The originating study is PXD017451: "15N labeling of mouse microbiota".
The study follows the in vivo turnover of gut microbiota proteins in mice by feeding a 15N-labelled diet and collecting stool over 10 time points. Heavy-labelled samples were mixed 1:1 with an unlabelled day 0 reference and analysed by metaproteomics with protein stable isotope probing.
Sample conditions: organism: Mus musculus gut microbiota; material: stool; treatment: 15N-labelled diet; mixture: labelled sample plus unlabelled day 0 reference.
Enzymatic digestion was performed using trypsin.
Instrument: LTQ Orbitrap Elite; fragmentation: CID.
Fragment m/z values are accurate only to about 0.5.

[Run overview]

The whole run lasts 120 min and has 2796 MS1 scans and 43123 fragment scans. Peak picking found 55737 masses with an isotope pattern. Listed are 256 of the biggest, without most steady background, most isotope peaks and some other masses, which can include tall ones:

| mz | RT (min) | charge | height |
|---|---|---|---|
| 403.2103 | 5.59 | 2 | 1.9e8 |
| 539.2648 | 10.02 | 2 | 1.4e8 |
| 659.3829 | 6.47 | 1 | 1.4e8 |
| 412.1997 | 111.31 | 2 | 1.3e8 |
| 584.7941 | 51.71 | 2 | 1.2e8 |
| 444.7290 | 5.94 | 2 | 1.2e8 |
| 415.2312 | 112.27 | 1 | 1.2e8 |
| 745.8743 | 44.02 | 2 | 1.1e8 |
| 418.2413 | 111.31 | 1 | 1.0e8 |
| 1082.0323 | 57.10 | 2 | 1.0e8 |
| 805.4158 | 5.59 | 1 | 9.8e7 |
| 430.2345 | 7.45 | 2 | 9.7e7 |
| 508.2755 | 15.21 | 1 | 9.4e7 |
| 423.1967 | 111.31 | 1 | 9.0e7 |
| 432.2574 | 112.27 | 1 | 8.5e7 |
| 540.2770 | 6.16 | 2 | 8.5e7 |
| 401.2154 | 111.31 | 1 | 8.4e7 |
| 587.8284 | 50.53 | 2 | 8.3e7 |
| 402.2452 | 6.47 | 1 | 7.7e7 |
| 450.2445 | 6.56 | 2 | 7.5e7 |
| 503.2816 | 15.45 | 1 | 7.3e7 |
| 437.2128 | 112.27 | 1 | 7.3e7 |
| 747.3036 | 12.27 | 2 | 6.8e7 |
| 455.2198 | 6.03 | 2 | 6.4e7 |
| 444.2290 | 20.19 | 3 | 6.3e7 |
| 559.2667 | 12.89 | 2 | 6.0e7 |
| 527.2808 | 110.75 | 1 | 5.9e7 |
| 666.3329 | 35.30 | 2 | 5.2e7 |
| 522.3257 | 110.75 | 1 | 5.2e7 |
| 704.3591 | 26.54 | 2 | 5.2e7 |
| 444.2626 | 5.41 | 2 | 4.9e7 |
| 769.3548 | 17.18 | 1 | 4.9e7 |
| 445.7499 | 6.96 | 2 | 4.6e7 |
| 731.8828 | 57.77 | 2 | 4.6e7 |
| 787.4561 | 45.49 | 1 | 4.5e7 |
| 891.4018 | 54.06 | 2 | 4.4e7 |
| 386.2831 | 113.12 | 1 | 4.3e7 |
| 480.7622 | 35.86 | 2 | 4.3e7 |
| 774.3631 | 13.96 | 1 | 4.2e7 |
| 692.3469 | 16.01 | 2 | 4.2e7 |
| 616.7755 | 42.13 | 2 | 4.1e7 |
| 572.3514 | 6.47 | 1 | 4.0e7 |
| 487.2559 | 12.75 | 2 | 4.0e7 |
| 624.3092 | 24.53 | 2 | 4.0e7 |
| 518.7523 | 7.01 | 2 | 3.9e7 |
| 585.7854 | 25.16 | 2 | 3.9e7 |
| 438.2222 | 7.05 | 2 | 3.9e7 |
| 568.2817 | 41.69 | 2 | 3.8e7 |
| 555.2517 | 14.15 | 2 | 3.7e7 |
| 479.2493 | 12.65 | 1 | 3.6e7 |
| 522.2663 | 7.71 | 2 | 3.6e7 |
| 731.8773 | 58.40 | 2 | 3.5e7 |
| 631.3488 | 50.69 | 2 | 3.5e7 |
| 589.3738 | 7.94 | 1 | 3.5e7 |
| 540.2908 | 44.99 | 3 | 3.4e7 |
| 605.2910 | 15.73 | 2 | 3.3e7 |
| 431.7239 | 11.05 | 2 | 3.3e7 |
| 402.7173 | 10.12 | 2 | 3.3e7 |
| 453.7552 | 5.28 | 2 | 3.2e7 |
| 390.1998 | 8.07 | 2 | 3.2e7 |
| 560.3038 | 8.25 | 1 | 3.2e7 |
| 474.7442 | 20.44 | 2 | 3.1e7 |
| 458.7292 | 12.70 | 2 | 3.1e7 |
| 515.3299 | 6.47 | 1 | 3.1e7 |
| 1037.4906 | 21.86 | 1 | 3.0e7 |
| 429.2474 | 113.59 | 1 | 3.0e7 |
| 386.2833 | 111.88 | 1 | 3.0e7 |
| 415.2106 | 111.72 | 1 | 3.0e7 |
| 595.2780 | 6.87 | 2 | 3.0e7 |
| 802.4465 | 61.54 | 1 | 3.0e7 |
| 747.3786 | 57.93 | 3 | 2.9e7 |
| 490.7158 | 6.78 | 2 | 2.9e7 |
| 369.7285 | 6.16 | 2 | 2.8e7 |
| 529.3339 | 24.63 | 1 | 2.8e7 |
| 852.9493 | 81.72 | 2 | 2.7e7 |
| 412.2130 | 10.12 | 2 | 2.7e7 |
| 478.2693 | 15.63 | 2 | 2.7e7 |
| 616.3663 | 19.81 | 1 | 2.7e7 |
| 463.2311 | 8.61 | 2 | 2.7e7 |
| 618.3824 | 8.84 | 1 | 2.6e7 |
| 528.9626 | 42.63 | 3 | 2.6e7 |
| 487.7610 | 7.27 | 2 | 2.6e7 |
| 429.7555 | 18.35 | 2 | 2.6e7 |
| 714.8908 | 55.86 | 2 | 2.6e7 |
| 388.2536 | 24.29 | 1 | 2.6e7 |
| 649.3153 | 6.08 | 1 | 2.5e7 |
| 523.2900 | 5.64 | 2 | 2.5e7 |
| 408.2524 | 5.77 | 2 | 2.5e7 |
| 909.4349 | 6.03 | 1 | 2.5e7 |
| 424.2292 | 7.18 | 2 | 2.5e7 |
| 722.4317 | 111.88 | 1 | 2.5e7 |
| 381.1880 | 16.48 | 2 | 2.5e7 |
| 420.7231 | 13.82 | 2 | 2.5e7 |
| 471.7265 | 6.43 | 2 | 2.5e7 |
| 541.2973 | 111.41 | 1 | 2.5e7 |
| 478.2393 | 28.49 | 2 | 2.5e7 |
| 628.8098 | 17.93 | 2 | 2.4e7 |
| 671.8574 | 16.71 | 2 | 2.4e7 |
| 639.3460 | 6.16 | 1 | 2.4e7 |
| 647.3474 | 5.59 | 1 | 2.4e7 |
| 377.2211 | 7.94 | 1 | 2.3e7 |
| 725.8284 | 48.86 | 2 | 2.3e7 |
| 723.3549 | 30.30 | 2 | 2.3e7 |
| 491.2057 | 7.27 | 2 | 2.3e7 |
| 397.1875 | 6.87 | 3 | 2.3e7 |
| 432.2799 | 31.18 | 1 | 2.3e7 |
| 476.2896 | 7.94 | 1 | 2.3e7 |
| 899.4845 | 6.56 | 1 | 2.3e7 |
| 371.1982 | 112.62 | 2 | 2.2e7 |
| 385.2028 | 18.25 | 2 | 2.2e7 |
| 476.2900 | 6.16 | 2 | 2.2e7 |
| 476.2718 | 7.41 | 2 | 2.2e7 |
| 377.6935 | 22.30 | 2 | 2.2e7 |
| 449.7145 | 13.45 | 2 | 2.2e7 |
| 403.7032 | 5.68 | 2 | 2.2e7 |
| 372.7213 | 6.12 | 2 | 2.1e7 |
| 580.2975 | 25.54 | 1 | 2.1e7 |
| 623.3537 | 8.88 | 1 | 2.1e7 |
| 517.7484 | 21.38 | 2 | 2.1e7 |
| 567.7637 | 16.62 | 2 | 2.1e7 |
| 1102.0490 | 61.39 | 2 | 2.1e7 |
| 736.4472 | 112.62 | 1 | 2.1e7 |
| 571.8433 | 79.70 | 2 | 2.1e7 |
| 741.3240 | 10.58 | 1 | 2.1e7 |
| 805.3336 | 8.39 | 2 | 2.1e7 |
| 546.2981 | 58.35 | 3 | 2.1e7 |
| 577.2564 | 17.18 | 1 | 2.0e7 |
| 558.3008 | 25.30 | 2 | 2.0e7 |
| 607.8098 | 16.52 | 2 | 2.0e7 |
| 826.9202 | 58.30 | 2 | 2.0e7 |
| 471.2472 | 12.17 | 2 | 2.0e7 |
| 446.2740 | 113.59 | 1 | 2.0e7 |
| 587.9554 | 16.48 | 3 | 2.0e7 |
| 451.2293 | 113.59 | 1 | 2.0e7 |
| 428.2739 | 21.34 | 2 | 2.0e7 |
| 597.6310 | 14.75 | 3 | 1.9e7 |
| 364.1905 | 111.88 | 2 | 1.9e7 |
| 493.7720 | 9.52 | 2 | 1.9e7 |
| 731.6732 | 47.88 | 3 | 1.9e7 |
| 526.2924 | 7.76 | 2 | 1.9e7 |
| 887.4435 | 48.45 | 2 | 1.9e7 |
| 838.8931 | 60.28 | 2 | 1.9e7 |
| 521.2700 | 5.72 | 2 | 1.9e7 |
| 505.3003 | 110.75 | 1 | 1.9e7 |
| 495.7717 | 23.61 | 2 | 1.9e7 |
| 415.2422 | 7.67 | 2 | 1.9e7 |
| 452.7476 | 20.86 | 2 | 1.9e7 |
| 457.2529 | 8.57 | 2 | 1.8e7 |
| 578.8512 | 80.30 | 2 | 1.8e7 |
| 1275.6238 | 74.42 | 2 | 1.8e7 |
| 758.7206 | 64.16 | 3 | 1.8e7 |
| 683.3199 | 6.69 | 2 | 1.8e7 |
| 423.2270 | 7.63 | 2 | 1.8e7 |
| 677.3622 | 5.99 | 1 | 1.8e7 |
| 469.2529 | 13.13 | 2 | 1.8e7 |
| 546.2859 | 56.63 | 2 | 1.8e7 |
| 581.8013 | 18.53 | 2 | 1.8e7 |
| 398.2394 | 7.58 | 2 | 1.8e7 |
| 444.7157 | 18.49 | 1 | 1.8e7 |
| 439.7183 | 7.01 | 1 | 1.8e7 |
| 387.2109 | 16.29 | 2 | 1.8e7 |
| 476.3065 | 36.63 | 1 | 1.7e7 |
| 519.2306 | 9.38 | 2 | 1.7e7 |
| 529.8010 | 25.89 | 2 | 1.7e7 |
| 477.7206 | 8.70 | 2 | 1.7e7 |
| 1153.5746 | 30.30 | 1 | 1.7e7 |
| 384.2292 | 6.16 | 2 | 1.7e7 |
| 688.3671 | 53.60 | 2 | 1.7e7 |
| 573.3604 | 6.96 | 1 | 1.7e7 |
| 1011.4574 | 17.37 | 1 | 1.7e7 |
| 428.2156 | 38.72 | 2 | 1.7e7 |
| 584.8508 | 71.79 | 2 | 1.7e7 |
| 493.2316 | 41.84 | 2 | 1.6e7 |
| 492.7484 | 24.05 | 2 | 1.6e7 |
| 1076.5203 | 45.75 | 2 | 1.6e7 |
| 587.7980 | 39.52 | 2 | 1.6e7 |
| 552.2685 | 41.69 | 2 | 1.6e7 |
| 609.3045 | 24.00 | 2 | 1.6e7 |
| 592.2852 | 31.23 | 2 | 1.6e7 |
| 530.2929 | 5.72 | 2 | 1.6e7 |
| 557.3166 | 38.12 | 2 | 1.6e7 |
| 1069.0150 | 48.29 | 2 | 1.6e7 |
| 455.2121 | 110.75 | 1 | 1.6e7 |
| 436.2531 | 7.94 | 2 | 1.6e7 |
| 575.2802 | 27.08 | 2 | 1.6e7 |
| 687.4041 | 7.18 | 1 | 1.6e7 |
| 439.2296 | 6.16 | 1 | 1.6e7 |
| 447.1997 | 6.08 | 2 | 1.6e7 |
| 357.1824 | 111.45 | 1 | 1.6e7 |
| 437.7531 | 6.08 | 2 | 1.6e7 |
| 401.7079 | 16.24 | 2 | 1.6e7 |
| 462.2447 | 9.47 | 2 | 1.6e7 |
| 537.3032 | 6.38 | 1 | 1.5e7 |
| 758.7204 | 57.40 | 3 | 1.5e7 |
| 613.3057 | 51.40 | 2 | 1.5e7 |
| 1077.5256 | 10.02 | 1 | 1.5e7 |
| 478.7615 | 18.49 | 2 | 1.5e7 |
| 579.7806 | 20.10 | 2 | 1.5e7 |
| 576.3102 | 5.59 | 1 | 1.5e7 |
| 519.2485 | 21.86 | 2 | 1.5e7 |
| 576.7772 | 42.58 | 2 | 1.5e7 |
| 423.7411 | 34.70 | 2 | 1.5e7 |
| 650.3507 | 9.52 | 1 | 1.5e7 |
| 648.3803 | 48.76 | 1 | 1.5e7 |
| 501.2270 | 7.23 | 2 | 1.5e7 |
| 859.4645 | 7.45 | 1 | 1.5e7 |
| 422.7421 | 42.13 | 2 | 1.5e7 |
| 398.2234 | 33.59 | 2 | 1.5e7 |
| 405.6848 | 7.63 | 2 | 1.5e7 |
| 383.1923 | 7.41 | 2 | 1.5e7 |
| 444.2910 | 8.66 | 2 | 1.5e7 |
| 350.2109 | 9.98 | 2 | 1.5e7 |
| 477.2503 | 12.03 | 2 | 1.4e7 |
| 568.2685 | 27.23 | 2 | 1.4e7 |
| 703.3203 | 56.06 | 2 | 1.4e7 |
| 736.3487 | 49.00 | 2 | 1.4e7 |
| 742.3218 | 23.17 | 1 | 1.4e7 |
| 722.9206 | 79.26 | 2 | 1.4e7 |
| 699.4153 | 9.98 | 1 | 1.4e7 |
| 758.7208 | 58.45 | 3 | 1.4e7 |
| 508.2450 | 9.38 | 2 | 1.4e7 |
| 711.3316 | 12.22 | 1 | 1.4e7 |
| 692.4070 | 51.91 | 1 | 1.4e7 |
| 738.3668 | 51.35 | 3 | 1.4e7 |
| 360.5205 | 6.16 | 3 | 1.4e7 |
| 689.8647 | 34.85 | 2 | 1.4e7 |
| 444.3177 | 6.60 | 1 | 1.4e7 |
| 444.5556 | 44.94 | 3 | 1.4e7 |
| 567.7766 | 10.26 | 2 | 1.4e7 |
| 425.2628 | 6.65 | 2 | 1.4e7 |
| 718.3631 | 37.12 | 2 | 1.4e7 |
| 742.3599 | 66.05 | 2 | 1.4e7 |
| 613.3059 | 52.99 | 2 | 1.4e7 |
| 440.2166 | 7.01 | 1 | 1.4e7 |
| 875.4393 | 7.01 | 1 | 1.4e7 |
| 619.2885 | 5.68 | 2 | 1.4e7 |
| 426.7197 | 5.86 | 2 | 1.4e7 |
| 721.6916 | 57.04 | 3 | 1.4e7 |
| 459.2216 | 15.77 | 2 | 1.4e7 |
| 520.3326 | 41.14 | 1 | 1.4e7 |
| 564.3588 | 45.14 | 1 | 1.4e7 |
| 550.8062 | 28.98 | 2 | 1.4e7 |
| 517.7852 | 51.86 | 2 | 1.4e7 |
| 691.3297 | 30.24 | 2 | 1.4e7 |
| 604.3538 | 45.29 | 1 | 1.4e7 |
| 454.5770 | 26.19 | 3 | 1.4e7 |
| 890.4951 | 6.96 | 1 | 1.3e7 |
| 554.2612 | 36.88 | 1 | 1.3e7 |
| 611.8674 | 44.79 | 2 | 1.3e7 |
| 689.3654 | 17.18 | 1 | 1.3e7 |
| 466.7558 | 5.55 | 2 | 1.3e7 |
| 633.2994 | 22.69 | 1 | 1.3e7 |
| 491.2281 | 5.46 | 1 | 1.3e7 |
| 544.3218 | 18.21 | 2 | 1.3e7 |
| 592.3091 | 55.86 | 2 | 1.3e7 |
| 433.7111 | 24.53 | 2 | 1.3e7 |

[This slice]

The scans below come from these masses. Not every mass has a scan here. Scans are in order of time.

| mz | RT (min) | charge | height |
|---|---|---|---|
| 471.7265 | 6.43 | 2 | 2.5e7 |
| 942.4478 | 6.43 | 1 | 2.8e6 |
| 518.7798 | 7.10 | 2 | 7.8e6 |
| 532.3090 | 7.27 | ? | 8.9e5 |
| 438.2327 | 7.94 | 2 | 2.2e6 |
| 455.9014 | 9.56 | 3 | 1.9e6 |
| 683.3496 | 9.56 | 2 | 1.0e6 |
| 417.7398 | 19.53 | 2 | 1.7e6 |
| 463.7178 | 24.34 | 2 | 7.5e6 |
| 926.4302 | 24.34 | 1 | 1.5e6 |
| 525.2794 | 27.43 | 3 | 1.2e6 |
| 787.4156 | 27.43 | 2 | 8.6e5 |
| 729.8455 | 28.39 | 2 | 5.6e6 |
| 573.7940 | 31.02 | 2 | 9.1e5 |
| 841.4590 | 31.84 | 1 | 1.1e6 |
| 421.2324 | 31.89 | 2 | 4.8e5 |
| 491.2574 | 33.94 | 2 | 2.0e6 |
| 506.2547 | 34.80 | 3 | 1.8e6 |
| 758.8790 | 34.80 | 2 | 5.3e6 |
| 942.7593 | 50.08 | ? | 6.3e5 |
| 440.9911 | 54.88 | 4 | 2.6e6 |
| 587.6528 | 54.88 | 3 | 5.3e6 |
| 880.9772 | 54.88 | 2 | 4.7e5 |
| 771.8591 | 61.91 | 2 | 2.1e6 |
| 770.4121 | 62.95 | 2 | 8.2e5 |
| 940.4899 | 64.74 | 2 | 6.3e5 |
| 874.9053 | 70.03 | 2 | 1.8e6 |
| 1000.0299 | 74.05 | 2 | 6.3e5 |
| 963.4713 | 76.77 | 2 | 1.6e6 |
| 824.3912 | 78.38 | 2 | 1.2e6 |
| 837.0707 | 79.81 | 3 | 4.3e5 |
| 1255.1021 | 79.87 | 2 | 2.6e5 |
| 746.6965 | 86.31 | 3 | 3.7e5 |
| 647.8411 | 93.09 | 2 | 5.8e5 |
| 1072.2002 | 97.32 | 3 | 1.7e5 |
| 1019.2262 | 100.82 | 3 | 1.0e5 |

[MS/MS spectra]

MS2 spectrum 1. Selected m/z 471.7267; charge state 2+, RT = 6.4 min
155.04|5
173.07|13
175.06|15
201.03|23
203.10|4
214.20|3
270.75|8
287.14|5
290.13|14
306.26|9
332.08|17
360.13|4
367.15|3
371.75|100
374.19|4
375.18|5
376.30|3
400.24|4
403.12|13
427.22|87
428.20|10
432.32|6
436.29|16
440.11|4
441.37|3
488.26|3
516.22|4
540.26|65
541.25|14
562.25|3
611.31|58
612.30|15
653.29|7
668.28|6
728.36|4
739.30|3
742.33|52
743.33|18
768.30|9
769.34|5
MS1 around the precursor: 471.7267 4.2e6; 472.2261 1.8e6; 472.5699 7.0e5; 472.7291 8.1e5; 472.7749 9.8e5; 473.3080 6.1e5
Rank 1: AEMALHDR - 99%
Peak annotations: 173.07 [a_2], 175.06 [y_1], 201.03 [b_2], 270.75 [y_4^2], 290.13 [y_2], 306.26 [y_5^2], 332.08 [b_3], 371.75 [y_6^2], 375.18 [a_4], 403.12 [b_4], 427.22 [y_3], 428.20 [y_3 13C], 436.29 [y_7^2], 488.26 [a_5], 516.22 [b_5], 540.26 [y_4], 541.25 [y_4 13C], 611.31 [y_5], 612.30 [y_5 13C], 653.29 [b_6], 742.33 [y_6], 743.33 [y_6 13C], 768.30 [b_7], 769.34 [b_7 13C]

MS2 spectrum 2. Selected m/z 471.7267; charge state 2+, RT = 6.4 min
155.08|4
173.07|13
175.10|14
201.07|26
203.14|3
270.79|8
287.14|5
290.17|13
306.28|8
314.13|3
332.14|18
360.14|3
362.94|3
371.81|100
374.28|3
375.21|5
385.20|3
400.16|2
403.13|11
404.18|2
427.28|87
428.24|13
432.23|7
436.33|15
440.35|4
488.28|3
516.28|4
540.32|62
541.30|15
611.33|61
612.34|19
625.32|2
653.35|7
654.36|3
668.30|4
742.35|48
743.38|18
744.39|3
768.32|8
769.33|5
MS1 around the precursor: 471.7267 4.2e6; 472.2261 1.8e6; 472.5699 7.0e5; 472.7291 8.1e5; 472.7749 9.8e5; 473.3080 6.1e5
The same precursor as scan 1 and at about the same time. The peaks in common include scan 1's y_3, y_4, y_4^2, y_5, y_5^2, y_6, y_6^2 and y_7^2.
Rank 1: AEMALHDR - 99%
Peak annotations: 173.07 [a_2], 175.10 [y_1], 201.07 [b_2], 270.79 [y_4^2], 290.17 [y_2], 306.28 [y_5^2], 314.13 [b_3-H2O], 332.14 [b_3], 371.81 [y_6^2], 375.21 [a_4], 385.20 [b_4-H2O], 403.13 [b_4], 404.18 [b_4 13C], 427.28 [y_3], 428.24 [y_3 13C], 436.33 [y_7^2], 488.28 [a_5], 516.28 [b_5], 540.32 [y_4], 541.30 [y_4 13C], 611.33 [y_5], 612.34 [y_5 13C], 625.32 [a_6], 653.35 [b_6], 654.36 [b_6 13C], 742.35 [y_6], 743.38 [y_6 13C], 768.32 [b_7], 769.33 [b_7 13C]

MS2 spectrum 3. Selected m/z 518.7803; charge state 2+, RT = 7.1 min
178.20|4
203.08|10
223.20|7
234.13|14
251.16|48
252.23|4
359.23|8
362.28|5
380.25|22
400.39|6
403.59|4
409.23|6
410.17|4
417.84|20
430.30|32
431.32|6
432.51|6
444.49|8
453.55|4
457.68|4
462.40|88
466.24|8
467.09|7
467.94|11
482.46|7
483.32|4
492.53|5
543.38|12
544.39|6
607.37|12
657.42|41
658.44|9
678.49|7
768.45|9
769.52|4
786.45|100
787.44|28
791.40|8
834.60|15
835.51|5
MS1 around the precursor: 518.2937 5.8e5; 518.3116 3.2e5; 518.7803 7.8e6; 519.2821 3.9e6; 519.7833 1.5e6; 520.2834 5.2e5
Rank 1: LHENIARPS - 99%
Peak annotations: 203.08 [y_2], 223.20 [a_2], 234.13 [b_2-NH3], 251.16 [b_2], 359.23 [y_3], 362.28 [b_3-H2O], 380.25 [b_3], 417.84 [b_7^2], 430.30 [y_4], 431.32 [y_4 13C], 462.40 [y_8^2], 466.24 [a_4 or b_8^2], 543.38 [y_5], 544.39 [y_5 13C], 607.37 [b_5], 657.42 [y_6], 658.44 [y_6 13C], 678.49 [b_6], 768.45 [y_7-H2O], 786.45 [y_7], 787.44 [y_7 13C], 834.60 [b_7], 835.51 [b_7 13C]

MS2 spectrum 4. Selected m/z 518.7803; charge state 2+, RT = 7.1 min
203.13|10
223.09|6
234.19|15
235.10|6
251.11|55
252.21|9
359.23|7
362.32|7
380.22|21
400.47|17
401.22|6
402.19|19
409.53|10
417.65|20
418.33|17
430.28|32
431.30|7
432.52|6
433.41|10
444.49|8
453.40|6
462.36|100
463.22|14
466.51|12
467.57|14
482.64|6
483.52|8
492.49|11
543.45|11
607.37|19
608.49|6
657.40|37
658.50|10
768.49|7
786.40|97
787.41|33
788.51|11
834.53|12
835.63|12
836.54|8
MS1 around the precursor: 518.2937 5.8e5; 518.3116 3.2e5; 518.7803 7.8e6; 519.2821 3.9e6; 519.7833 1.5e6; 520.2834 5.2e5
The same precursor as scan 3 and at about the same time. The peaks in common include scan 3's b_7, y_2, y_3, y_4, y_5, y_6, y_7 and y_8^2.
Rank 1: LHENIARPS - 99%
Peak annotations: 203.13 [y_2], 223.09 [a_2], 234.19 [b_2-NH3], 251.11 [b_2], 359.23 [y_3], 362.32 [b_3-H2O], 380.22 [b_3], 430.28 [y_4], 431.30 [y_4 13C], 453.40 [y_8-H2O^2], 462.36 [y_8^2], 466.51 [b_8^2], 543.45 [y_5], 607.37 [b_5], 608.49 [b_5 13C], 657.40 [y_6], 658.50 [y_6 13C], 768.49 [y_7-H2O], 786.40 [y_7], 787.41 [y_7 13C], 834.53 [b_7]

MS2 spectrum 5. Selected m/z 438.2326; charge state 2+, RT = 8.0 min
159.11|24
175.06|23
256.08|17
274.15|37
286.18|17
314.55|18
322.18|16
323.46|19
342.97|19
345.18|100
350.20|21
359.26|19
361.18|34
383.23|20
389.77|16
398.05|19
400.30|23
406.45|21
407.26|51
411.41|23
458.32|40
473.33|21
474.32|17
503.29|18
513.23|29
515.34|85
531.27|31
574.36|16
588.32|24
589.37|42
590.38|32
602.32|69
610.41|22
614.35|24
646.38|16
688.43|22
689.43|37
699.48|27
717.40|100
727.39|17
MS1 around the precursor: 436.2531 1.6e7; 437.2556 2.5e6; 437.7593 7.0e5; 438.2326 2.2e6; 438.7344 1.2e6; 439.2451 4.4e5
Rank 1: GTDSGLAVR - 99%
Peak annotations: 159.11 [b_2], 175.06 [y_1], 256.08 [b_3-H2O], 274.15 [b_3 or y_2], 345.18 [y_3], 359.26 [y_7^2], 361.18 [b_4], 458.32 [y_4], 503.29 [a_6], 513.23 [b_6-H2O], 515.34 [y_5], 531.27 [b_6], 602.32 [y_6 or b_7], 717.40 [y_7]

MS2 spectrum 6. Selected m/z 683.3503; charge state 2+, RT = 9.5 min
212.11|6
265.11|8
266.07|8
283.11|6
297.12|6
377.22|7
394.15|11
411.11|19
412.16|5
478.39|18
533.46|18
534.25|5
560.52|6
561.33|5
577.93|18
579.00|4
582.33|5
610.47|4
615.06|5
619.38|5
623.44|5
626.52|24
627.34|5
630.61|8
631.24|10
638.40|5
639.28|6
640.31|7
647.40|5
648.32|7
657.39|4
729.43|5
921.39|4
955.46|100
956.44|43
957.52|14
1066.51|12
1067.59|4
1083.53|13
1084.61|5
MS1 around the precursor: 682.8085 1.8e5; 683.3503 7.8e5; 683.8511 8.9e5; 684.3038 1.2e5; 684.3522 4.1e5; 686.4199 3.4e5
Rank 1: NPAQPEFHQAVK - 99%
Peak annotations: 212.11 [b_2], 265.11 [b_3-H2O], 266.07 [b_3-NH3], 283.11 [b_3], 394.15 [b_4-NH3], 411.11 [b_4], 412.16 [b_4 13C], 478.39 [y_8^2], 533.46 [y_9-H2O^2], 577.93 [y_10^2], 582.33 [y_5], 619.38 [b_6-H2O], 626.52 [y_11^2], 729.43 [y_6], 921.39 [b_8], 955.46 [y_8], 956.44 [y_8 13C], 1066.51 [y_9-NH3], 1067.59 [y_9-NH3 13C], 1083.53 [y_9], 1084.61 [y_9 13C]

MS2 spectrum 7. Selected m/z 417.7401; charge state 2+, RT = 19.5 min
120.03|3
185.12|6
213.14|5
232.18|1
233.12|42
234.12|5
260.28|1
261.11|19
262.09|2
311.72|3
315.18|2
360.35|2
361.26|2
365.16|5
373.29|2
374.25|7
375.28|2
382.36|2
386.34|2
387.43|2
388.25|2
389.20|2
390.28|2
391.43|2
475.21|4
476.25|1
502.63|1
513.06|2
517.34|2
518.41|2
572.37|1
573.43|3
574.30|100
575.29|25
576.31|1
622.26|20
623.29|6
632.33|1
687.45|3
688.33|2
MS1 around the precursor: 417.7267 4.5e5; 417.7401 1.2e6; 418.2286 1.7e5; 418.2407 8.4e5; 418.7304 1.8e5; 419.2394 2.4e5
Rank 1: LFGEQLK - 85%
Peak annotations: 120.03 [immonium F], 233.12 [a_2], 261.11 [b_2], 574.30 [y_5], 575.29 [b_5], 576.31 [b_5 13C]

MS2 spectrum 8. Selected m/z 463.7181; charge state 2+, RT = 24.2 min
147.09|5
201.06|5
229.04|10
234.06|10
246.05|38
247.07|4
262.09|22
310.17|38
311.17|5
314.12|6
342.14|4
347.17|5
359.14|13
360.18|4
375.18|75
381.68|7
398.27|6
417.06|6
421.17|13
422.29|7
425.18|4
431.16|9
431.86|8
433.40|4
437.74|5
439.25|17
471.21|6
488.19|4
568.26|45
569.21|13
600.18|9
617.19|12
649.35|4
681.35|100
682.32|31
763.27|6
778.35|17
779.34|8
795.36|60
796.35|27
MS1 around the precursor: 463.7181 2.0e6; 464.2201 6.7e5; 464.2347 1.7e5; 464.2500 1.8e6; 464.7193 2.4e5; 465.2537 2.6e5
Rank 1: MNLEEYK - 99%
Peak annotations: 147.09 [y_1], 229.04 [b_2-NH3], 246.05 [b_2], 310.17 [y_2], 342.14 [b_3-NH3], 359.14 [b_3], 360.18 [b_3 13C], 398.27 [y_6^2], 421.17 [y_3-H2O], 439.25 [y_3], 471.21 [b_4-NH3], 488.19 [b_4], 568.26 [y_4], 569.21 [y_4 13C], 600.18 [b_5-NH3], 617.19 [b_5], 681.35 [y_5], 682.32 [y_5 13C], 763.27 [b_6-NH3], 778.35 [y_6-NH3], 779.34 [y_6-NH3 13C], 795.36 [y_6], 796.35 [y_6 13C]

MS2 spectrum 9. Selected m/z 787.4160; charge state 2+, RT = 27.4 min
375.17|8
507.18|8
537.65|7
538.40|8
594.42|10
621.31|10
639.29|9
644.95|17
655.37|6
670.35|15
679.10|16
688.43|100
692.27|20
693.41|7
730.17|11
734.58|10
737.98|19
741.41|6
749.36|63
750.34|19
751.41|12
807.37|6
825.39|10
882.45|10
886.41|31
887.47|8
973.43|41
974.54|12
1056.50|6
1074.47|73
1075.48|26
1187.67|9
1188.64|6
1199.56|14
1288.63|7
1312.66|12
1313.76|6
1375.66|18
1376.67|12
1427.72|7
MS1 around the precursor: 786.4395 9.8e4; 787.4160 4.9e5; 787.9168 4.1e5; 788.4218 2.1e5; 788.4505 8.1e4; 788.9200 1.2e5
Rank 1: VVSTITSHGPGYLDK - 99%
Peak annotations: 375.17 [y_3], 537.65 [y_10^2], 538.40 [y_4], 594.42 [y_11^2], 644.95 [y_12^2], 670.35 [b_7-H2O], 688.43 [b_7 or y_13^2], 692.27 [y_6], 693.41 [y_6 13C], 737.98 [y_14^2], 749.36 [y_7], 750.34 [y_7 13C], 807.37 [b_8-H2O], 825.39 [b_8], 882.45 [b_9], 886.41 [y_8], 887.47 [y_8 13C], 973.43 [y_9], 974.54 [y_9 13C], 1056.50 [y_10-H2O], 1074.47 [y_10], 1075.48 [y_10 13C], 1187.67 [y_11], 1188.64 [y_11 13C], 1199.56 [b_12], 1288.63 [y_12], 1312.66 [b_13], 1313.76 [b_13 13C], 1375.66 [y_13], 1376.67 [y_13 13C], 1427.72 [b_14]

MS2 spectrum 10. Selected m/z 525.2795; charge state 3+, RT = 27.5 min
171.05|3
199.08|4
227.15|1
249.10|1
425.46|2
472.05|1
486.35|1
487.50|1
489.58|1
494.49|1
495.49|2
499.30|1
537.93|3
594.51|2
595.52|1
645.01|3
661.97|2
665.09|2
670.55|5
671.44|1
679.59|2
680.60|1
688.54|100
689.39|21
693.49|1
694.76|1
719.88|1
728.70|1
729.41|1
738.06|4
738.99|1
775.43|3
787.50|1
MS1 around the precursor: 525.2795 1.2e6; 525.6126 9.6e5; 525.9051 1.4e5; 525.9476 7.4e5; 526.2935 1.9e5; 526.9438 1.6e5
Same neutral mass as scan 9, in a different charge state and at about the same time. Recurring here: that scan's y_10^2, y_11^2, y_12^2 and y_14^2.
Rank 1: VVSTITSHGPGYLDK - 99%
Peak annotations: 171.05 [a_2], 199.08 [b_2], 537.93 [y_10^2], 594.51 [y_11^2], 645.01 [y_12^2], 688.54 [y_13^2], 738.06 [y_14^2]

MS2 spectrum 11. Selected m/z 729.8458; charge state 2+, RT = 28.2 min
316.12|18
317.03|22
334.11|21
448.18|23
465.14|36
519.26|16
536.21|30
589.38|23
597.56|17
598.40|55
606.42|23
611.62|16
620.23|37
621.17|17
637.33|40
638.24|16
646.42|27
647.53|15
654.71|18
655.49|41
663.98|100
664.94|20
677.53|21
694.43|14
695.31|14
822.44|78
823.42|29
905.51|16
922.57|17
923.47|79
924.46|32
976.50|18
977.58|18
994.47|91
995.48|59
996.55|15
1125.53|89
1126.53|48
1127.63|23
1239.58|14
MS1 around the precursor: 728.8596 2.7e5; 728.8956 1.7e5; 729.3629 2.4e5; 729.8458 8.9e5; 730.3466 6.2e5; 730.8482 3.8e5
Rank 1: MVVQHNLTAMNSN - 99%
Peak annotations: 316.12 [y_3-H2O], 317.03 [y_3-NH3], 334.11 [y_3], 448.18 [y_4-NH3], 465.14 [y_4], 519.26 [y_5-NH3], 536.21 [y_5], 620.23 [y_6-NH3 or b_11^2], 637.33 [y_6], 638.24 [y_6 13C], 663.98 [b_12^2], 822.44 [b_7], 823.42 [b_7 13C], 905.51 [b_8-H2O], 923.47 [b_8], 924.46 [b_8 13C], 976.50 [b_9-H2O], 994.47 [b_9], 995.48 [b_9 13C], 1125.53 [b_10], 1126.53 [b_10 13C], 1239.58 [b_11]

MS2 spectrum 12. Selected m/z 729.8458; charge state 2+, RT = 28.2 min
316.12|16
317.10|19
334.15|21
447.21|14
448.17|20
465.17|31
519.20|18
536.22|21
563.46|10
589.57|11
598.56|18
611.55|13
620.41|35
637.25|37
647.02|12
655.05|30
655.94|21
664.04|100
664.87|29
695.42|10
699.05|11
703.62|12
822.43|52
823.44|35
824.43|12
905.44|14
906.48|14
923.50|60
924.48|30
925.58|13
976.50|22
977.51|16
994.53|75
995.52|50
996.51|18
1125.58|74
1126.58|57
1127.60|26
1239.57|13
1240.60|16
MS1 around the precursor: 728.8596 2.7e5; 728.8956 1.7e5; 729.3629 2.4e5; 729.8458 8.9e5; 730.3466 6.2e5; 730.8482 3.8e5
The same precursor as scan 11 and at about the same time. Recurring here: that scan's b_8, b_9, b_10, b_11, y_3, y_4, y_5 and y_6.
Rank 1: MVVQHNLTAMNSN - 99%
Peak annotations: 316.12 [y_3-H2O], 317.10 [y_3-NH3], 334.15 [y_3], 447.21 [y_4-H2O], 448.17 [y_4-NH3], 465.17 [y_4], 519.20 [y_5-NH3], 536.22 [y_5], 563.46 [b_10^2], 620.41 [b_11^2], 637.25 [y_6], 664.04 [b_12^2 or y_12^2], 822.43 [b_7], 823.44 [b_7 13C], 905.44 [b_8-H2O], 923.50 [b_8], 924.48 [b_8 13C], 976.50 [b_9-H2O], 994.53 [b_9], 995.52 [b_9 13C], 1125.58 [b_10], 1126.58 [b_10 13C], 1239.57 [b_11]

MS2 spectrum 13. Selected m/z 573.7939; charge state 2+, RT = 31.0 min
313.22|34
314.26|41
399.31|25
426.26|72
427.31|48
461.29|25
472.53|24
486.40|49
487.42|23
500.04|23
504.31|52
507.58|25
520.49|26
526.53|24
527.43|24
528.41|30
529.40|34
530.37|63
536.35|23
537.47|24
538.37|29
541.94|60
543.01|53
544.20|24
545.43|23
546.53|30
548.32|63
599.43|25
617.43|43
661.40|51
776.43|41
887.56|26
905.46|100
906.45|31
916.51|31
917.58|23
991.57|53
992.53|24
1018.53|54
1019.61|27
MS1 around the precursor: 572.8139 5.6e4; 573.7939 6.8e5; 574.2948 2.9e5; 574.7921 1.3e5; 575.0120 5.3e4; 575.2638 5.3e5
Rank 1: KIEDISGFTH - 99%
Peak annotations: 461.29 [y_4], 486.40 [b_4], 548.32 [y_5], 599.43 [b_5], 661.40 [y_6], 776.43 [y_7], 905.46 [y_8], 906.45 [y_8 13C], 991.57 [b_9], 992.53 [b_9 13C], 1018.53 [y_9], 1019.61 [y_9 13C]

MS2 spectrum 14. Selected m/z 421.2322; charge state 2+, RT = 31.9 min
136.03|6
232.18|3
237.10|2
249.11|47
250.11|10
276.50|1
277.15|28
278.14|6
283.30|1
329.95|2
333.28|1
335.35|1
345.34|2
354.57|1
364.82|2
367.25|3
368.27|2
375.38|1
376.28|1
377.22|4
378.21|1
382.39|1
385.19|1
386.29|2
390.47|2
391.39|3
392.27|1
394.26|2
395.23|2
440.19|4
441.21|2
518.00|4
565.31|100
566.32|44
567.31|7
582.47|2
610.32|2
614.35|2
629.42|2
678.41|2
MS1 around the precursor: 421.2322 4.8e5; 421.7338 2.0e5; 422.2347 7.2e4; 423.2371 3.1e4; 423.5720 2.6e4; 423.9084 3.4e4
Rank 1: YIYGIGR - 95%
Peak annotations: 232.18 [y_2], 249.11 [a_2], 277.15 [b_2], 345.34 [y_3], 440.19 [b_3], 565.31 [y_5], 566.32 [y_5 13C]

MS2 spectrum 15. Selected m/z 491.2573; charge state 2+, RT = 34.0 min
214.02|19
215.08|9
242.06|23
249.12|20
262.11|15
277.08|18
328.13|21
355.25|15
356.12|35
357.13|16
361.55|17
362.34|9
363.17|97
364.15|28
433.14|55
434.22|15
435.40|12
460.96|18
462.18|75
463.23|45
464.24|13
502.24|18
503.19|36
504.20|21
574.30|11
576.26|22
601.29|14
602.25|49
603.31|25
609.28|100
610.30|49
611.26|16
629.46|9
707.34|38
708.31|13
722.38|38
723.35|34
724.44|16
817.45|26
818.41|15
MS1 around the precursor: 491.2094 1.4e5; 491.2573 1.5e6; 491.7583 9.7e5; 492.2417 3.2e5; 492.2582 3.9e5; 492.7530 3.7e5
Rank 1: unknown

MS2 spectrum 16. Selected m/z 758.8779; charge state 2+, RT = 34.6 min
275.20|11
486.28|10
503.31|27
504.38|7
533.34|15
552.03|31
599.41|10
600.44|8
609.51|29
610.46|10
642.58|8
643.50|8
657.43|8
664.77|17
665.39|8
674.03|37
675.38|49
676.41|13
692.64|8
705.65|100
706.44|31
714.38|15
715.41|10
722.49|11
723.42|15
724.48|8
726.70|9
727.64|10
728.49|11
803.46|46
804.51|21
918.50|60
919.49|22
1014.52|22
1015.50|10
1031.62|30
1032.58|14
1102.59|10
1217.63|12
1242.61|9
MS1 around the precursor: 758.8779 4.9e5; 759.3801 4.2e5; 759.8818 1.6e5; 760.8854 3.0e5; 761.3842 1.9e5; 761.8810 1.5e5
Rank 1: GIEDALDKGDVEGAK - 99%
Peak annotations: 275.20 [y_3], 486.28 [b_5], 503.31 [y_5], 504.38 [y_5 13C], 552.03 [y_11^2], 599.41 [b_6], 609.51 [y_12^2], 657.43 [y_7-H2O], 674.03 [y_13^2], 675.38 [y_7], 676.41 [y_7 13C], 714.38 [b_7], 803.46 [y_8], 804.51 [y_8 13C], 918.50 [y_9], 919.49 [y_9 13C], 1014.52 [b_10], 1015.50 [b_10 13C], 1031.62 [y_10], 1032.58 [y_10 13C], 1102.59 [y_11], 1217.63 [y_12], 1242.61 [b_12]

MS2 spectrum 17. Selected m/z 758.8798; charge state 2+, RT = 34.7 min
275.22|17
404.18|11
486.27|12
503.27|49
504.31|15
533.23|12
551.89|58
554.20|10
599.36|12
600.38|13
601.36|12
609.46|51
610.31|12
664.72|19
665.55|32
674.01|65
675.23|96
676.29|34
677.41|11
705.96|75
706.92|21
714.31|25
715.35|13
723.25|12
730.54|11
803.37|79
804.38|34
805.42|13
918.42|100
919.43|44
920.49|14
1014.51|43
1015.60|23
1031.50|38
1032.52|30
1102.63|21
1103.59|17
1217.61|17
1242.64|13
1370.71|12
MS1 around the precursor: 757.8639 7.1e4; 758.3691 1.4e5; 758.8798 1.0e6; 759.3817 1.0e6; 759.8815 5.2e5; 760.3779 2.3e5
Same precursor as scan 16 and at about the same time. The peaks in common include that scan's y_8, y_9, y_10, y_11, y_11^2, y_12, y_12^2 and y_13^2.
Rank 1: GIEDALDKGDVEGAK - 99%
Peak annotations: 275.22 [y_3], 404.18 [y_4], 486.27 [b_5 or y_5-NH3], 503.27 [y_5], 504.31 [y_5 13C], 551.89 [y_11^2], 599.36 [b_6], 600.38 [y_12-H2O^2 or y_6-H2O], 609.46 [y_12^2], 674.01 [y_13^2], 675.23 [y_7], 676.29 [y_7 13C], 714.31 [b_7], 715.35 [b_7 13C], 730.54 [y_14^2], 803.37 [y_8], 804.38 [y_8 13C], 918.42 [y_9], 919.43 [y_9 13C], 1014.51 [b_10], 1015.60 [b_10 13C], 1031.50 [y_10], 1032.52 [y_10 13C], 1102.63 [y_11], 1103.59 [y_11 13C], 1217.61 [y_12], 1242.64 [b_12], 1370.71 [b_14]

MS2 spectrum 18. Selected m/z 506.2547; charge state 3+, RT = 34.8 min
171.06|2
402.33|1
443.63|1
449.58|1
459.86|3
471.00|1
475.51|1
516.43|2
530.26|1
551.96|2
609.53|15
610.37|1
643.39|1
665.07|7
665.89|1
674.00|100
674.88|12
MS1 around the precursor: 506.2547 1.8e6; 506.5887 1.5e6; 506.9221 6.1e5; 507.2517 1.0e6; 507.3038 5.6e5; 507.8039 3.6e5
The same neutral mass as scan 16, at another charge and at about the same time. Recurring here: that scan's y_11^2, y_12^2 and y_13^2.
Rank 1: GIEDALDKGDVEGAK - 99%
Peak annotations: 171.06 [b_2], 459.86 [y_9^2], 516.43 [y_10^2], 551.96 [y_11^2], 609.53 [y_12^2], 665.07 [y_13-H2O^2], 674.00 [y_13^2]

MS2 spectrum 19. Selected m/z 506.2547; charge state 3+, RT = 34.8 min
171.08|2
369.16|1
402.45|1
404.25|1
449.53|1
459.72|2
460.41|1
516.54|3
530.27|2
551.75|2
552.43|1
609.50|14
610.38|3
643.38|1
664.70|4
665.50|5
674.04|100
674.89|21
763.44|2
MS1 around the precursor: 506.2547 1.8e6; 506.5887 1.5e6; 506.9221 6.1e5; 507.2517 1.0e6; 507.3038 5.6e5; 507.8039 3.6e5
The same precursor as scan 18 and at about the same time. The peaks in common include that scan's b_2, y_9^2, y_10^2, y_12^2 and y_13^2.
Rank 1: GIEDALDKGDVEGAK - 99%
Peak annotations: 171.08 [b_2], 459.72 [y_9^2], 516.54 [y_10^2], 609.50 [y_12^2], 664.70 [y_13-H2O^2], 674.04 [y_13^2]

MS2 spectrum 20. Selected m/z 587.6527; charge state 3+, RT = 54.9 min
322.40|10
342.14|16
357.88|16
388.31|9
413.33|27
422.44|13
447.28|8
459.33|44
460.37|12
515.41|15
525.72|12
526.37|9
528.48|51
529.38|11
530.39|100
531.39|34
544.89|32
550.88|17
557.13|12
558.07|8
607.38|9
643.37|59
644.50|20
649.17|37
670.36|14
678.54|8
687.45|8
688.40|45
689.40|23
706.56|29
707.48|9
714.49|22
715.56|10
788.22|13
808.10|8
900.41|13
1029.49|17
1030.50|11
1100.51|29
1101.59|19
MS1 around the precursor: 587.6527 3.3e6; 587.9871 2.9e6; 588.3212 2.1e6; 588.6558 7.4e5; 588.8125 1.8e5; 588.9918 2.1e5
Rank 1: EGYDKLPDEALAALKK - 99%
Peak annotations: 322.40 [y_6^2], 357.88 [y_7^2], 388.31 [y_3], 413.33 [y_8-H2O^2], 422.44 [y_8^2], 447.28 [b_4-H2O], 459.33 [y_4], 460.37 [y_4 13C], 515.41 [b_9-H2O^2], 525.72 [y_14^3], 528.48 [y_10^2], 530.39 [y_5], 531.39 [y_5 13C], 544.89 [y_15^3], 550.88 [b_10-H2O^2], 607.38 [b_11-H2O^2], 643.37 [y_6], 644.50 [y_6 13C], 649.17 [y_12^2], 678.54 [b_13-H2O^2], 687.45 [b_13^2], 688.40 [b_6-H2O], 689.40 [b_6-H2O 13C], 706.56 [y_13^2], 714.49 [y_7], 715.56 [y_7 13C], 788.22 [y_14^2], 808.10 [b_15^2], 900.41 [b_8-H2O], 1029.49 [b_9-H2O], 1030.50 [b_9-H2O 13C], 1100.51 [b_10-H2O], 1101.59 [b_10-H2O 13C]

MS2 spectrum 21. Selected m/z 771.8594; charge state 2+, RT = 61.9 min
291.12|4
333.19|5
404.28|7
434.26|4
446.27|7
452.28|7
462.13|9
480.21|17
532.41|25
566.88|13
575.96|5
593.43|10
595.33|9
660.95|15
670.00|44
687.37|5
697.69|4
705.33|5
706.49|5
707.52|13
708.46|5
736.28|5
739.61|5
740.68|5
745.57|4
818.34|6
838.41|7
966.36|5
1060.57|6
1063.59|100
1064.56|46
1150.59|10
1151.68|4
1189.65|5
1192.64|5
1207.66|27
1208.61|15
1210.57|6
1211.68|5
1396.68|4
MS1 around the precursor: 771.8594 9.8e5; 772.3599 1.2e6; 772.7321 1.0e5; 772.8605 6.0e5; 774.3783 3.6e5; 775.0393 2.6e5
Rank 1: GFMGSPQMNFLDAK - 99%
Peak annotations: 333.19 [y_3], 446.27 [y_4], 452.28 [a_5], 462.13 [b_5-H2O], 480.21 [b_5], 532.41 [y_9^2], 566.88 [y_10-H2O^2], 575.96 [y_10^2], 593.43 [y_5], 595.33 [y_11-H2O^2], 660.95 [y_12-H2O^2], 670.00 [y_12^2], 687.37 [b_7-H2O], 705.33 [b_7], 707.52 [y_6], 708.46 [y_6 13C], 818.34 [b_8-H2O], 838.41 [y_7], 966.36 [y_8], 1063.59 [y_9], 1064.56 [y_9 13C], 1150.59 [y_10], 1151.68 [y_10 13C], 1189.65 [y_11-H2O], 1192.64 [b_11-H2O], 1207.66 [y_11], 1208.61 [y_11 13C], 1210.57 [b_11], 1211.68 [b_11 13C], 1396.68 [b_13]

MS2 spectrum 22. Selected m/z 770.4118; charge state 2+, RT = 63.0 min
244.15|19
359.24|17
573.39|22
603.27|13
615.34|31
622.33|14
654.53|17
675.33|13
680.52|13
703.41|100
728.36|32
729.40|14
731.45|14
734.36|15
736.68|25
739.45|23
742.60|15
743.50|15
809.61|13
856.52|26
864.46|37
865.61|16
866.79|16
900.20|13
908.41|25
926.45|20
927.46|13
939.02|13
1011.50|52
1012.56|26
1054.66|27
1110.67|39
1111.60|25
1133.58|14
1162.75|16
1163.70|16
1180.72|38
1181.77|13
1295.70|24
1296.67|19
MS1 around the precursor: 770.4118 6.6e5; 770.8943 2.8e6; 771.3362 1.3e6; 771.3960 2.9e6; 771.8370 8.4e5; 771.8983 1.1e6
Rank 1: IDTVVFYQITDPK at M+1 - 99%
Peak annotations: 244.15 [y_2], 359.24 [y_3], 573.39 [y_5], 675.33 [b_6], 864.46 [y_7], 865.61 [y_7 13C], 1011.50 [y_8], 1012.56 [y_8 13C], 1110.67 [y_9], 1111.60 [y_9 13C], 1162.75 [b_10-H2O], 1180.72 [b_10], 1181.77 [b_10 13C], 1295.70 [b_11], 1296.67 [b_11 13C]

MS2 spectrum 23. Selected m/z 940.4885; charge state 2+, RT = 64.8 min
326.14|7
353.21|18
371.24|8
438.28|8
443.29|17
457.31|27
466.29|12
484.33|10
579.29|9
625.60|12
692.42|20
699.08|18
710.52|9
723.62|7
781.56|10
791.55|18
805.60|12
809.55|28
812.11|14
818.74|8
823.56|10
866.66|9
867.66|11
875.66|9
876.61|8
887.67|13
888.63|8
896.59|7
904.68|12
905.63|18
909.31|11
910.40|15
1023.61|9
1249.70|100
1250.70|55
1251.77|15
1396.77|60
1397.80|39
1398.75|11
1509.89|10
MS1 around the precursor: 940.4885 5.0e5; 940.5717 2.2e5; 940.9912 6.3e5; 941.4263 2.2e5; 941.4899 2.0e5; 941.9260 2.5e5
Rank 1: EQLIFPEIEYDKIDK - 70%; alternatively EQIIFPEIEYDKIDK - 30%
The I/L forms fit the peaks equally well.
Peak annotations for the leading candidate: 353.21 [b_3-H2O], 371.24 [b_3], 466.29 [b_4-H2O], 484.33 [b_4], 625.60 [y_10^2], 699.08 [y_11^2], 710.52 [b_6-H2O], 781.56 [y_6], 812.11 [y_13^2], 910.40 [y_7], 1023.61 [y_8], 1249.70 [y_10], 1250.70 [y_10 13C], 1396.77 [y_11], 1397.80 [y_11 13C], 1509.89 [y_12]

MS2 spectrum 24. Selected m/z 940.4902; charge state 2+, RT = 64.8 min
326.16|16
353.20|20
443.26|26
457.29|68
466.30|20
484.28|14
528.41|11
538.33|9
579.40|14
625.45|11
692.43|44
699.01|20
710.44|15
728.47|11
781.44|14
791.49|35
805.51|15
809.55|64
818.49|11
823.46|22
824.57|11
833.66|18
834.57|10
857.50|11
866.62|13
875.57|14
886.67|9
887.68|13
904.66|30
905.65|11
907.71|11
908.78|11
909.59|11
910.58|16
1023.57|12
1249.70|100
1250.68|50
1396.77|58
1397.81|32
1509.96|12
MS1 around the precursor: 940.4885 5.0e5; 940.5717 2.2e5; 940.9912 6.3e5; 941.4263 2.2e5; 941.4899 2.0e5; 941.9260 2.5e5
Rank 1: EQLIFPEIEYDKIDK - 70%; alternatively EQIIFPEIEYDKIDK - 30%
The I/L forms fit the peaks equally well.
Peak annotations for the leading candidate: 353.20 [b_3-H2O], 466.30 [b_4-H2O], 484.28 [b_4], 625.45 [y_10^2], 699.01 [y_11^2], 710.44 [b_6-H2O], 728.47 [b_6], 781.44 [y_6], 857.50 [b_7], 910.58 [y_7], 1023.57 [y_8], 1249.70 [y_10], 1250.68 [y_10 13C], 1396.77 [y_11], 1397.81 [y_11 13C], 1509.96 [y_12]

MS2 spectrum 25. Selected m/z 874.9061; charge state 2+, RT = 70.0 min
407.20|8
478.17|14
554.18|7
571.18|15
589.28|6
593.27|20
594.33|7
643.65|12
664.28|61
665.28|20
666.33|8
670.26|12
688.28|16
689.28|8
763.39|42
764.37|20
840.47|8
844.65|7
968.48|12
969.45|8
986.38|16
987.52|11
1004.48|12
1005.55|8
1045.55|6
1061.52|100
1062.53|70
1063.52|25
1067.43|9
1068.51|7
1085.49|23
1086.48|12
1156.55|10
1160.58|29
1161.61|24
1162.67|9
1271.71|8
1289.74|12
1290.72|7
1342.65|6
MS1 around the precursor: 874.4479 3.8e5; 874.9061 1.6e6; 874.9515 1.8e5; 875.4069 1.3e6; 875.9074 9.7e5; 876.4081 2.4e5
Rank 1: SAGDEEVGQLVADAMEK - 99%
Peak annotations: 407.20 [y_3], 478.17 [y_4], 571.18 [b_6-H2O], 589.28 [b_6], 593.27 [y_5], 594.33 [y_5 13C], 664.28 [y_6], 665.28 [y_6 13C], 670.26 [b_7-H2O], 688.28 [b_7], 689.28 [b_7 13C], 763.39 [y_7], 764.37 [y_7 13C], 968.48 [b_10-H2O], 969.45 [b_10-H2O 13C], 986.38 [b_10], 1004.48 [y_9], 1005.55 [y_9 13C], 1061.52 [y_10], 1062.53 [y_10 13C], 1067.43 [b_11-H2O], 1085.49 [b_11], 1086.48 [b_11 13C], 1156.55 [b_12], 1160.58 [y_11], 1161.61 [y_11 13C], 1271.71 [y_12-H2O or b_13], 1289.74 [y_12], 1290.72 [y_12 13C], 1342.65 [b_14]

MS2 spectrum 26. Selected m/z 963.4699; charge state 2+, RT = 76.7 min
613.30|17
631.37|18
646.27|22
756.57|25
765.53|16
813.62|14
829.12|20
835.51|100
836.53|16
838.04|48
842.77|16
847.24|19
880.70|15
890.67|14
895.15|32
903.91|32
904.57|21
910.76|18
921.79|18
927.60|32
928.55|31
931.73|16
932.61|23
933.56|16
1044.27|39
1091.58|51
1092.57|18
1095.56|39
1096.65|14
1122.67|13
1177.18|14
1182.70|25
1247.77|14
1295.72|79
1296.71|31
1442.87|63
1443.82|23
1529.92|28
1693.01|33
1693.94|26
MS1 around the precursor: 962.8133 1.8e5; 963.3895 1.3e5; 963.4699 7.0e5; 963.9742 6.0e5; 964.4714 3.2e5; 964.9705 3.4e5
Rank 1: TFTDLTRPYSIFSYNT - 99%
Peak annotations: 613.30 [y_5-H2O], 631.37 [y_5], 765.53 [b_13^2], 835.51 [b_7], 836.53 [b_7 13C], 847.24 [b_14^2], 932.61 [b_8], 933.56 [b_8 13C], 1091.58 [y_9], 1092.57 [y_9 13C], 1095.56 [b_9], 1096.65 [b_9 13C], 1182.70 [b_10], 1247.77 [y_10], 1295.72 [b_11], 1296.71 [b_11 13C], 1442.87 [b_12], 1529.92 [b_13], 1693.01 [b_14], 1693.94 [b_14 13C]

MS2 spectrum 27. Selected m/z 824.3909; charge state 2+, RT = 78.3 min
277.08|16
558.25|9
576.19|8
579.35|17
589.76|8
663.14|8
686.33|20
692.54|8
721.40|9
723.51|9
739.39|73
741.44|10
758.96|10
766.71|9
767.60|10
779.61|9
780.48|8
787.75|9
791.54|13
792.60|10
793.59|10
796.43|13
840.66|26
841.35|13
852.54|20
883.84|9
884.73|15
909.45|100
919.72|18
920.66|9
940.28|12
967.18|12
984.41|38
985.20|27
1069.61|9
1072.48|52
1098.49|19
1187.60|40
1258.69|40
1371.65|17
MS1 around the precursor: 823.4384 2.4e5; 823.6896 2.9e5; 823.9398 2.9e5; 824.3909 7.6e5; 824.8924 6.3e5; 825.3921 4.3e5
Rank 1: FEIADYGIC[+57.0215]GDLFK - 99%
Peak annotations: 277.08 [b_2], 558.25 [b_5-H2O], 576.19 [b_5], 579.35 [y_5], 686.33 [y_12^2], 721.40 [b_6-H2O or y_6-H2O], 739.39 [y_6 or b_6], 796.43 [b_7], 852.54 [y_7], 909.45 [y_8], 1069.61 [b_9], 1072.48 [y_9], 1098.49 [a_10], 1187.60 [y_10], 1258.69 [y_11], 1371.65 [y_12]

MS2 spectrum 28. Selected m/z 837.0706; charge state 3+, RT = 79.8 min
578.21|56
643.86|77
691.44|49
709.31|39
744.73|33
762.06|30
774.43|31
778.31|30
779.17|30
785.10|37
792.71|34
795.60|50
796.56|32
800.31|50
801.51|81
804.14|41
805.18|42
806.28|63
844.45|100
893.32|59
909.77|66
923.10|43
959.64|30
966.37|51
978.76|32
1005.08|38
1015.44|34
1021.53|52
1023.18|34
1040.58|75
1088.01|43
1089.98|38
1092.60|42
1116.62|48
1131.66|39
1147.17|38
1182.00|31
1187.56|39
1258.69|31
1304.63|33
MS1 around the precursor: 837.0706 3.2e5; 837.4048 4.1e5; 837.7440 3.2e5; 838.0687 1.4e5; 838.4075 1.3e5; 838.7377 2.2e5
Rank 1: TNDVAGDGTTTATVLAQAMINEGMK - 90%
Peak annotations: 578.21 [y_5], 691.44 [y_6], 709.31 [b_15^2], 844.45 [b_18^2], 893.32 [y_8], 966.37 [b_20^2], 1005.08 [y_20^2], 1021.53 [y_9], 1040.58 [y_21^2], 1088.01 [b_22^2], 1089.98 [y_22^2], 1092.60 [y_10], 1116.62 [b_23^2], 1182.00 [b_24^2], 1304.63 [y_12 or b_14]

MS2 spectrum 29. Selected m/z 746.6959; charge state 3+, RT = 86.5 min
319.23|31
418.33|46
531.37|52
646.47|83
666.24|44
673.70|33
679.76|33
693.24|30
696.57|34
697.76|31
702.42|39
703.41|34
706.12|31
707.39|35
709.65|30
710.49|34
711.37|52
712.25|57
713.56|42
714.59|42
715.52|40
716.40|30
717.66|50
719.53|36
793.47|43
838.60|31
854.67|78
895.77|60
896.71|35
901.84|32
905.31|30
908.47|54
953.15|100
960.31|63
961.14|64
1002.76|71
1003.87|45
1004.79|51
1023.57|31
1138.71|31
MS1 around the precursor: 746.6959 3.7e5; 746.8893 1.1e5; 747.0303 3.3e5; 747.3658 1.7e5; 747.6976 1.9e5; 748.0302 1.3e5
Rank 1: SFVNDITKFDYDFDLVSGR - 99%
Peak annotations: 319.23 [y_3], 418.33 [y_4], 531.37 [y_5], 646.47 [y_6], 666.24 [b_11^2], 793.47 [y_7], 838.60 [y_14^2], 854.67 [b_14^2], 908.47 [y_8], 953.15 [y_16^2], 1002.76 [y_17^2]

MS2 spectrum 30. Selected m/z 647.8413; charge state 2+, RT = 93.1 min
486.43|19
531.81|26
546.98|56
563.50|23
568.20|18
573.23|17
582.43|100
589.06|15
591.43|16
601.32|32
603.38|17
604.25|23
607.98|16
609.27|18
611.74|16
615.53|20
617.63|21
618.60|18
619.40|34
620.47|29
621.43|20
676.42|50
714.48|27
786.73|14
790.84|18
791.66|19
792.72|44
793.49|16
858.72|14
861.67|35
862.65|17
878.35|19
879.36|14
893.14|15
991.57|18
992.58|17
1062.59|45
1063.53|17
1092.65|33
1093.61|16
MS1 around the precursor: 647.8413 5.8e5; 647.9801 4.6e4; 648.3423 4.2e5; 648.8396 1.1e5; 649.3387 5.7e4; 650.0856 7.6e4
Rank 1: LAAC[+57.0215]FLDSLATL - 80%; alternatively LAAC[+57.0215]FLDSIATL - 15%
The I/L forms fit the peaks equally well.
Peak annotations for the leading candidate: 619.40 [y_6], 676.42 [b_6], 714.48 [y_7-H2O], 878.35 [b_8], 879.36 [b_8 13C], 991.57 [b_9], 1062.59 [b_10], 1063.53 [b_10 13C]

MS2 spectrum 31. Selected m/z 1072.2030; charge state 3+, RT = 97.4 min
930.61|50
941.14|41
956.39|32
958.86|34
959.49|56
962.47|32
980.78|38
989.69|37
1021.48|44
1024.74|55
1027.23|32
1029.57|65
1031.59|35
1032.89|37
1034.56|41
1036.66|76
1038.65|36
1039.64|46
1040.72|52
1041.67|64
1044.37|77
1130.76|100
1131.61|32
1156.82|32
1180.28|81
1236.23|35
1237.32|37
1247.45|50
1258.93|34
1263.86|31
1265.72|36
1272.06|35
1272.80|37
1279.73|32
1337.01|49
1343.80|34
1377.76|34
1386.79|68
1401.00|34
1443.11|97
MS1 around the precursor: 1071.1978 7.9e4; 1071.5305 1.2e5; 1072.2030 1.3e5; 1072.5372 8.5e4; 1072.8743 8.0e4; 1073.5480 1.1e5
Rank 1: EGIIQEALVETIGC[+57.0215]SGMTHSAAMAAEILPGR at M+2 - 55%; alternatively EGIIQ[+0.9840]EALVETIGC[+57.0215]SGMTHSAAMAAEILPGR at M+1 - 5%
The 1 Da shift has two readings: isotope or deamidation.
Peak annotations for the leading candidate: 930.61 [y_18^2], 958.86 [y_19^2], 1130.76 [y_22^2], 1180.28 [y_23^2], 1272.06 [y_25^2], 1337.01 [y_26^2], 1401.00 [y_27^2]

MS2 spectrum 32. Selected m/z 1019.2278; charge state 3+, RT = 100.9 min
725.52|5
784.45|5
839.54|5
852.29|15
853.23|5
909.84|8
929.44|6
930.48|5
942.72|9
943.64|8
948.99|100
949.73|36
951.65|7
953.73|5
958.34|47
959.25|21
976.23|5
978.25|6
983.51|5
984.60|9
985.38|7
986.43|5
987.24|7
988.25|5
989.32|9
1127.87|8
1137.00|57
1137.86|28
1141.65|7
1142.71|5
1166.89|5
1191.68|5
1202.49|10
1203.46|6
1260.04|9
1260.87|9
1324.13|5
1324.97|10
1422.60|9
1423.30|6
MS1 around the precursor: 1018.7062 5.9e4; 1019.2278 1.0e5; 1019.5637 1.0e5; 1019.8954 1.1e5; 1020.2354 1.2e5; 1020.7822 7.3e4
Rank 1: VLPVEDMPFLPN[+0.9840]GRPLDIVLNPLGVPSR - 75%; alternatively VLPVEDMPFLPNGRPLDIVLN[+0.9840]PLGVPSR - 10%
The peaks do not settle the modification site.
Peak annotations for the leading candidate: 725.52 [y_7], 784.45 [b_7], 839.54 [y_8], 852.29 [y_16^2], 942.72 [y_26-H2O^3], 948.99 [y_26^3 or y_18-H2O^2], 958.34 [y_18^2], 1137.00 [y_21^2], 1141.65 [b_10], 1142.71 [b_10 13C], 1202.49 [y_22^2], 1260.04 [y_23^2], 1324.13 [y_24^2], 1422.60 [y_26^2]

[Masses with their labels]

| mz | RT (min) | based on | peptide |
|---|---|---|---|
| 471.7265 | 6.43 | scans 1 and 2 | AEMALHDR |
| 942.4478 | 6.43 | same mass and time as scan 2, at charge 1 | AEMALHDR |
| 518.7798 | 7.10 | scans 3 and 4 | LHENIARPS |
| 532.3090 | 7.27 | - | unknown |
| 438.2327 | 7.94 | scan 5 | GTDSGLAVR |
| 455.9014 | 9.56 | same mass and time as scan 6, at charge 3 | NPAQPEFHQAVK |
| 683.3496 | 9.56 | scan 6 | NPAQPEFHQAVK |
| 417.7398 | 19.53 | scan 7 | LFGEQLK |
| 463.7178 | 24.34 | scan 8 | MNLEEYK |
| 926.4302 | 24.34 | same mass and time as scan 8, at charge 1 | MNLEEYK |
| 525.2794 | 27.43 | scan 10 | VVSTITSHGPGYLDK |
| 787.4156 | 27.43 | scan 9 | VVSTITSHGPGYLDK |
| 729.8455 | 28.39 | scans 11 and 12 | MVVQHNLTAMNSN |
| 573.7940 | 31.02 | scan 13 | KIEDISGFTH |
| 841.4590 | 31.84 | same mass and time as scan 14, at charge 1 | YIYGIGR |
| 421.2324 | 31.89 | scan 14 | YIYGIGR |
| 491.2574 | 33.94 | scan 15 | unknown |
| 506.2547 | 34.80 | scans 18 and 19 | GIEDALDKGDVEGAK |
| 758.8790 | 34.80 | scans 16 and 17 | GIEDALDKGDVEGAK |
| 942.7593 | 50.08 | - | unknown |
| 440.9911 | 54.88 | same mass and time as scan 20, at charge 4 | EGYDKLPDEALAALKK |
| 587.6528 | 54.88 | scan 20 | EGYDKLPDEALAALKK |
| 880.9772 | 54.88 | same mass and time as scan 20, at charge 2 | EGYDKLPDEALAALKK |
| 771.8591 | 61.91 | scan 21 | GFMGSPQMNFLDAK |
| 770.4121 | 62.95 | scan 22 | IDTVVFYQITDPK at M+1 |
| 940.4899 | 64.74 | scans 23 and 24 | EQLIFPEIEYDKIDK (I or L uncertain) |
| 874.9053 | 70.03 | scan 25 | SAGDEEVGQLVADAMEK |
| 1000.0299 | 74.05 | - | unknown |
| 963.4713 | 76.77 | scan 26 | TFTDLTRPYSIFSYNT |
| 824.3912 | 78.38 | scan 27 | FEIADYGIC[+57.0215]GDLFK |
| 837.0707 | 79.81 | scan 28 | TNDVAGDGTTTATVLAQAMINEGMK |
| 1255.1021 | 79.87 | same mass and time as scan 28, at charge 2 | TNDVAGDGTTTATVLAQAMINEGMK |
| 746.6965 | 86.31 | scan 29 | SFVNDITKFDYDFDLVSGR |
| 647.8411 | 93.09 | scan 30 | LAAC[+57.0215]FLDSLATL (I or L uncertain) |
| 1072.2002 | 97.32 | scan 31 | EGIIQEALVETIGC[+57.0215]SGMTHSAAMAAEILPGR at M+2 (uncertain) |
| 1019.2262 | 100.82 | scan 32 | VLPVEDMPFLPN[+0.9840]GRPLDIVLNPLGVPSR (site uncertain) |